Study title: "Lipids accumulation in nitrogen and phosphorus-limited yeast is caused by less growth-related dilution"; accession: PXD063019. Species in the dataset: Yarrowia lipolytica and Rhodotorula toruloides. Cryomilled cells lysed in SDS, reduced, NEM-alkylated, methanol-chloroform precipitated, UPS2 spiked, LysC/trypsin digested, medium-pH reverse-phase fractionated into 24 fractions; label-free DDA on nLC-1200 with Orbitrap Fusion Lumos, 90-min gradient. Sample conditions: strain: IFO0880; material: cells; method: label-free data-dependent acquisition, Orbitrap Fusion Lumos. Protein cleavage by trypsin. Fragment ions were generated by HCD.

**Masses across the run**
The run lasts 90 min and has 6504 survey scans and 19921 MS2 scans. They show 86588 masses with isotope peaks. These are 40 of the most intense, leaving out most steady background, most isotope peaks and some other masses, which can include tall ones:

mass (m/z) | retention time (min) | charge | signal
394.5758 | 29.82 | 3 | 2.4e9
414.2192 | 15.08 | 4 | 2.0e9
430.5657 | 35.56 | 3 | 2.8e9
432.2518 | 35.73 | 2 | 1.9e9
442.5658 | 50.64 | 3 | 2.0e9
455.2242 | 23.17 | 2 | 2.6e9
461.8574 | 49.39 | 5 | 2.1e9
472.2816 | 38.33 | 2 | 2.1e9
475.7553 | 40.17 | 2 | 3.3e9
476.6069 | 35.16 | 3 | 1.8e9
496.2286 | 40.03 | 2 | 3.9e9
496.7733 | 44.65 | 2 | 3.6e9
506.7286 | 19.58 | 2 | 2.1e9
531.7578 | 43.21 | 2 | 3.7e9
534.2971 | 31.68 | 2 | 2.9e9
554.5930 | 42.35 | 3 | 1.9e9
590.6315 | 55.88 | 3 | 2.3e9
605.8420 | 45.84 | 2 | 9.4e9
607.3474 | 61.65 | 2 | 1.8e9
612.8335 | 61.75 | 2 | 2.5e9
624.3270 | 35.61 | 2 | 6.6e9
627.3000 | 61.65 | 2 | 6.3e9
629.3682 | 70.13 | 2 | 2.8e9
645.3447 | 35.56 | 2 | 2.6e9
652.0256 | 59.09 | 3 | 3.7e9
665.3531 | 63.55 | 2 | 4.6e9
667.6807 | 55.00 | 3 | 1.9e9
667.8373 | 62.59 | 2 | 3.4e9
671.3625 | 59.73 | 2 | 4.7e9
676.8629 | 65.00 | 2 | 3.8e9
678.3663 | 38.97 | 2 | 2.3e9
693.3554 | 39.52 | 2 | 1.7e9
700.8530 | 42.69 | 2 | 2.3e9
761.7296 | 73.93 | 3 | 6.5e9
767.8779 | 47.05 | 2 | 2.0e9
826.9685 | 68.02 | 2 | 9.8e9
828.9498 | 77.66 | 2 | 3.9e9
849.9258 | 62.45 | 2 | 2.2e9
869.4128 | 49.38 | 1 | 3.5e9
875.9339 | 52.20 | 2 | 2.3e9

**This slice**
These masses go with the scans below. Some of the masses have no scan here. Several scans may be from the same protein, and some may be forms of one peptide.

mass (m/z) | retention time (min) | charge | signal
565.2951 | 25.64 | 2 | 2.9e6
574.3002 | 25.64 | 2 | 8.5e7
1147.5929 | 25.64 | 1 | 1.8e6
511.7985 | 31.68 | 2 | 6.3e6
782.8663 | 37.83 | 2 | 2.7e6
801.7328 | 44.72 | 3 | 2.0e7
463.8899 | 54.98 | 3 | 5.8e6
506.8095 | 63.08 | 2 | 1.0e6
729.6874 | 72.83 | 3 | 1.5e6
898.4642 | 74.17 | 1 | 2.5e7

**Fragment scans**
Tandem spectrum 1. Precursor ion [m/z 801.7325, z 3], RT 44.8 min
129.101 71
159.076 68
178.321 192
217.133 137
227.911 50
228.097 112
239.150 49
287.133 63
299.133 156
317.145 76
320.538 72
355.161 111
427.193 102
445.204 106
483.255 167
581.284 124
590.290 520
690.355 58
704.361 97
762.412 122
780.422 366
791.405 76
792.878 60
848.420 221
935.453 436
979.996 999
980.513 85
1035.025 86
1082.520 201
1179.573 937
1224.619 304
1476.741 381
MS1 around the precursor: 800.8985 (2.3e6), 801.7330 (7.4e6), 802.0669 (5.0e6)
Best match: ASSAQPEQKPTVPFSGSGNTLSGR
ID confidence: 0.90
Lower-ranked matches: none
Ion assignments: 159.076 is b2, 228.097 is b3-H2O, 287.133 is SAQ internal, 299.133 is b4-H2O, 317.145 is b4, 355.161 is QPE internal, 427.193 is b5-H2O, 445.204 is b5, 483.255 is PEQK internal, 581.284 is y12-H2O++, 590.290 is y12++, 704.361 is y7, 791.405 is y8, 848.420 is y9, 935.453 is y10, 979.996 is y19++, 1035.025 is y20-H2O++, 1082.520 is y11, 1179.573 is y12, 1224.619 is b12, 1476.741 is y15

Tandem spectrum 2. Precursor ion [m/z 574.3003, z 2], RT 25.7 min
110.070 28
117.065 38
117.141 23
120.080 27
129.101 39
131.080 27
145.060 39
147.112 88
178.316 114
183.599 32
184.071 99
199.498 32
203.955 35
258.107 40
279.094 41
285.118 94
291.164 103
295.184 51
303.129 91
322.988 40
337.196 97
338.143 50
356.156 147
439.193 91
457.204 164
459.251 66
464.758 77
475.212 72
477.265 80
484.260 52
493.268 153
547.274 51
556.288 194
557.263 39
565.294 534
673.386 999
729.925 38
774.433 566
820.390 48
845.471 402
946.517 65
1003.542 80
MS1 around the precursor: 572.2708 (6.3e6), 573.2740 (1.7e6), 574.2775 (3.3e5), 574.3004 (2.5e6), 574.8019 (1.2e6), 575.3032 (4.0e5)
Best match: GSGTATPVSVGSK
ID confidence: 0.99
Lower-ranked matches: none
Ion assignments: 117.065 is a2, 129.101 is y1-H2O, 145.060 is b2, 147.112 is y1, 184.071 is b3-H2O, 285.118 is b4-H2O, 291.164 is y3, 303.129 is b4, 337.196 is y7++, 356.156 is b5-H2O, 457.204 is b6-H2O, 459.251 is y5-H2O, 464.758 is y10-H2O++, 475.212 is b6, 477.265 is y5, 493.268 is y11-H2O++, 565.294 is precursor-H2O++, 673.386 is y7, 774.433 is y8, 845.471 is y9, 946.517 is y10, 1003.542 is y11

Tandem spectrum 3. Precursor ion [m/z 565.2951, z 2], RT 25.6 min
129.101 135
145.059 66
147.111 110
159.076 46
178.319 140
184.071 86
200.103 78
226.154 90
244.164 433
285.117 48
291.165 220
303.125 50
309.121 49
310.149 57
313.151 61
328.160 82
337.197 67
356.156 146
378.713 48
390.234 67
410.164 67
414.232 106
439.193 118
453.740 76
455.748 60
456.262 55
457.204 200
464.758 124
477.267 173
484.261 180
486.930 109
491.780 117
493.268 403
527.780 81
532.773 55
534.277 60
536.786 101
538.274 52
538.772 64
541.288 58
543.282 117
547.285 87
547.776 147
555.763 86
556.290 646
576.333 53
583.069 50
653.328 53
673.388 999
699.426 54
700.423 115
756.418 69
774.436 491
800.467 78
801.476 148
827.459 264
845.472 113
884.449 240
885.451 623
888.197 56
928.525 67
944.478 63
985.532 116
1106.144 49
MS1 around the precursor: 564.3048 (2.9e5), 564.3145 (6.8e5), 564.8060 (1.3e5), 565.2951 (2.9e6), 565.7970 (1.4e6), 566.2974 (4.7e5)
Against scan 2, the neutral mass is about 18.01 Da lighter. The peaks in common include that scan's b2, y1, y3, y5, y7, y7++, y8 and y9. Shifted by that mass: that scan's b4 to 285.117, b6 to 457.204, y11 to 985.532.
Best match: GSGT(-18.01)ATPVSVGSK
ID confidence: 0.60
Lower-ranked matches: GSGTAT(-18.01)PVSVGSK 0.20
Positional isomers that this scan does not fully resolve.
Ion assignments for the first candidate: 129.101 is y1-H2O, 145.059 is b2, 147.111 is y1, 184.071 is b3-H2O, 285.117 is b4, 291.165 is y3, 313.151 is GT(-18.01)AT internal, 328.160 is a5, 337.197 is y7++, 356.156 is b5, 378.713 is y8-H2O++, 390.234 is y4, 414.232 is y9-H2O++, 439.193 is b6-H2O, 455.748 is y10-H2O++, 457.204 is b6, 464.758 is y10++, 477.267 is y5, 484.261 is y11-H2O++, 493.268 is y11++, 527.780 is y12-H2O++, 536.786 is y12++, 556.290 is precursor-H2O++, 576.333 is y6, 653.328 is b8, 673.388 is y7, 756.418 is y8-H2O, 774.436 is y8, 827.459 is y9-H2O, 845.472 is y9, 985.532 is y11

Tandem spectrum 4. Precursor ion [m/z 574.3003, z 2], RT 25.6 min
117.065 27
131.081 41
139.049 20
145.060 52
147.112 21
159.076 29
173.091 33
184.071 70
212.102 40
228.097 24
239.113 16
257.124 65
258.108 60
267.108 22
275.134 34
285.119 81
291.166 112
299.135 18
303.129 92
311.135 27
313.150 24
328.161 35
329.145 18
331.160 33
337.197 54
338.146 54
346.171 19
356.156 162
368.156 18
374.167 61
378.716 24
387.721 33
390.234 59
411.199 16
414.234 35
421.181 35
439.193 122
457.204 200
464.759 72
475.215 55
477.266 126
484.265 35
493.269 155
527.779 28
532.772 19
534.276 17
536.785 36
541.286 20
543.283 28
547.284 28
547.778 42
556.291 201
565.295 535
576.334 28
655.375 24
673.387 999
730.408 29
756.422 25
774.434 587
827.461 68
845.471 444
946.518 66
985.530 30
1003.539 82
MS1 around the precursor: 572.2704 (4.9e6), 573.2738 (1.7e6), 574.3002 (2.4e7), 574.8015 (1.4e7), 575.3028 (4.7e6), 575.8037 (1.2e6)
Same precursor as scan 2 and at about the same time. Recurring here: scan 2's y3, y5, y7, y7++, y8, y9, y10 and y11.
Best match: GSGTATPVSVGSK
ID confidence: 0.99
Lower-ranked matches: none
Ion assignments: 117.065 is a2, 131.081 is GT-CO internal, 145.060 is b2, 147.112 is y1, 159.076 is GT internal, 173.091 is TA internal, 184.071 is b3-H2O, 275.134 is a4, 285.119 is b4-H2O, 291.166 is y3, 303.129 is b4, 331.160 is GTAT internal, 337.197 is y7++, 346.171 is a5, 356.156 is b5-H2O, 374.167 is b5, 378.716 is y8-H2O++, 387.721 is y8++, 390.234 is y4, 414.234 is y9-H2O++, 457.204 is b6-H2O, 464.759 is y10-H2O++, 475.215 is b6, 477.266 is y5, 493.269 is y11-H2O++, 536.785 is y12-H2O++, 565.295 is precursor-H2O++, 576.334 is y6, 655.375 is y7-H2O, 673.387 is y7, 756.422 is y8-H2O, 774.434 is y8, 827.461 is y9-H2O, 845.471 is y9, 946.518 is y10, 985.530 is y11-H2O, 1003.539 is y11

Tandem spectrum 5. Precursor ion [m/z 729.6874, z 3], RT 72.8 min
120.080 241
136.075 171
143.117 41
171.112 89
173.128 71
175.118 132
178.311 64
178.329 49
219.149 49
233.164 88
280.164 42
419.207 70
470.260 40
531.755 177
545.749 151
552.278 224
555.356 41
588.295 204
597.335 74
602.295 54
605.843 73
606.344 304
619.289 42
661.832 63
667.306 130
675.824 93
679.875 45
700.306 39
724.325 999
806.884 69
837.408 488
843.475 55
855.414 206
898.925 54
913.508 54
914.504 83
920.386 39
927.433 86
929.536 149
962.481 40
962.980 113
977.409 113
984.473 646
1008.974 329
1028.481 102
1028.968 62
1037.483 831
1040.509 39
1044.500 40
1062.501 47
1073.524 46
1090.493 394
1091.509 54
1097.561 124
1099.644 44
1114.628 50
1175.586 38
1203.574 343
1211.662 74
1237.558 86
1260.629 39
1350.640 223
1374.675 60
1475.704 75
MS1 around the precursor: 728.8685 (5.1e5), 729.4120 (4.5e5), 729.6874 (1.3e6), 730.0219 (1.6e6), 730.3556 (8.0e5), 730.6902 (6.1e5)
Best match: IGGYSPHTNYLFLGDYVDR
ID confidence: 0.99
Lower-ranked matches: none
Ion assignments: 120.080 is imm. F, 136.075 is imm. Y, 143.117 is a2, 171.112 is b2, 175.118 is y1, 419.207 is y7++, 545.749 is b10++, 552.278 is y4, 602.295 is b11++, 667.306 is y5, 675.824 is b12++, 724.325 is y6, 806.884 is y13++, 837.408 is y7, 855.414 is y14++, 898.925 is y15++, 927.433 is b9, 984.473 is y8, 1008.974 is y17++, 1028.481 is y18-H2O++, 1028.968 is y18-NH3++, 1037.483 is y18++, 1062.501 is a10, 1090.493 is b10, 1097.561 is y9, 1175.586 is a11, 1203.574 is b11, 1260.629 is y10, 1350.640 is b12, 1374.675 is y11, 1475.704 is y12

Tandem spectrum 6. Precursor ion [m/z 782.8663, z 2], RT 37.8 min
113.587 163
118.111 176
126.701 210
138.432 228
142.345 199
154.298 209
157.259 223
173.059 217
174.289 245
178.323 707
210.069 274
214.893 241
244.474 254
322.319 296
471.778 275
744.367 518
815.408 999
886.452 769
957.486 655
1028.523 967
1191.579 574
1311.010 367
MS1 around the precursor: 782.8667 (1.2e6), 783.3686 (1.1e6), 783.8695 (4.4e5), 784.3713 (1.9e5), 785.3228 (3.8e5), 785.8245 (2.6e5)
Best match: GMGGAYAAAAGGGGGGGIGR
ID confidence: 0.90
Lower-ranked matches: none
Ion assignments: 744.367 is y10, 815.408 is y11, 886.452 is y12, 957.486 is y13, 1028.523 is y14, 1191.579 is y15

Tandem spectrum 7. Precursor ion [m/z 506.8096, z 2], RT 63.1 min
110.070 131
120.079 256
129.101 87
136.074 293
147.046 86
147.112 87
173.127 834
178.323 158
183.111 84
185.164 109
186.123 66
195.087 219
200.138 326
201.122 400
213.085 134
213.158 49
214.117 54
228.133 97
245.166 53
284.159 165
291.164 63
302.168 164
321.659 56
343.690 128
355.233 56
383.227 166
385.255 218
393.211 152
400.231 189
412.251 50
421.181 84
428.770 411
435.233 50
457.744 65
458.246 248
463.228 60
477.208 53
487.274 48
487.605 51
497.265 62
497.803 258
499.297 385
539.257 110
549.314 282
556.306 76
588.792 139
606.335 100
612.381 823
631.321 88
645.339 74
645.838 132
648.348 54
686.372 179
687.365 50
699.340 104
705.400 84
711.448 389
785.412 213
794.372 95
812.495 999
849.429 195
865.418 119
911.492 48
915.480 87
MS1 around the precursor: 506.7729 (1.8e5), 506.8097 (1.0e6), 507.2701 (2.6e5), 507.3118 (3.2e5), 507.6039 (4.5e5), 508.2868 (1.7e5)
Best match: SLTVLNPLR
ID confidence: 0.99
Lower-ranked matches: none
Ion assignments: 173.127 is a2, 183.111 is b2-H2O, 185.164 is VL-CO internal, 200.138 is LN-CO internal, 201.122 is b2, 213.158 is VL internal, 228.133 is LN internal, 284.159 is b3-H2O, 302.168 is b3, 383.227 is b4-H2O, 385.255 is y3, 497.803 is precursor-H2O++, 499.297 is y4, 612.381 is y5, 711.448 is y6, 812.495 is y7

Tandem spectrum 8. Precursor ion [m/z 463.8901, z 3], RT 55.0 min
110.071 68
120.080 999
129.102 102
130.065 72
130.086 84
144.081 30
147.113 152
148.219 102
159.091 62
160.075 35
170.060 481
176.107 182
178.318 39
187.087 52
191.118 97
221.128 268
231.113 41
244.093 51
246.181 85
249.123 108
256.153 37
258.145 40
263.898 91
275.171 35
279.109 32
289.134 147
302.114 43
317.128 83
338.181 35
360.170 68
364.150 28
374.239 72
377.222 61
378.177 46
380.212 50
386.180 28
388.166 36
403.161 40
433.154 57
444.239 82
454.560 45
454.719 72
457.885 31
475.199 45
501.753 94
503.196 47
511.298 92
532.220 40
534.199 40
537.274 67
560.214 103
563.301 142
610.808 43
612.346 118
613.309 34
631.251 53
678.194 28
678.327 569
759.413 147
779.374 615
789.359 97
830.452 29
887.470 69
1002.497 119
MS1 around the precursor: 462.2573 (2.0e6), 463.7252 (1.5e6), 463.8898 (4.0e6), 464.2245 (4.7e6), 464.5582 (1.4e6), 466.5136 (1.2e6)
Best match: no reliable match

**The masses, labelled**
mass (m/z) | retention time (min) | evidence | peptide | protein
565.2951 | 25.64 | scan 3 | GSGT(-18.01)ATPVSVGSK (site uncertain) | FGENESH: predicted gene_7.162 protein (A0A0K3CL34)
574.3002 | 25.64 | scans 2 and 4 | GSGTATPVSVGSK | FGENESH: predicted gene_7.162 protein (A0A0K3CL34)
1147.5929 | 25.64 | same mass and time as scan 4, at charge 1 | GSGTATPVSVGSK | FGENESH: predicted gene_7.162 protein (A0A0K3CL34)
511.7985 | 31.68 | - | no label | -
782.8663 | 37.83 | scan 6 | GMGGAYAAAAGGGGGGGIGR | FGENESH: predicted gene_7.162 protein (A0A0K3CL34)
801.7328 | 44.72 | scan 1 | ASSAQPEQKPTVPFSGSGNTLSGR | FGENESH: predicted gene_7.162 protein (A0A0K3CL34)
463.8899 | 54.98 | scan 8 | no label | -
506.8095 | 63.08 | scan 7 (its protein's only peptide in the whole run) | SLTVLNPLR | Protein YIP (A0A061B3A1) (rests on one peptide)
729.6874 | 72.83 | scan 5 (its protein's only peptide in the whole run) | IGGYSPHTNYLFLGDYVDR | Serine/threonine-protein phosphatase (A0A511KCG4) (rests on one peptide)
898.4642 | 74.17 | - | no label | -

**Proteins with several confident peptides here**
- Scans 1, 2, 3, 4 and 6: 3 peptides of FGENESH: predicted gene_7.162 protein (FGENESH: predicted gene_7.162, A0A0K3CL34). These scans cover residues 82-101, 344-356 and 507-530 of its 539 residues.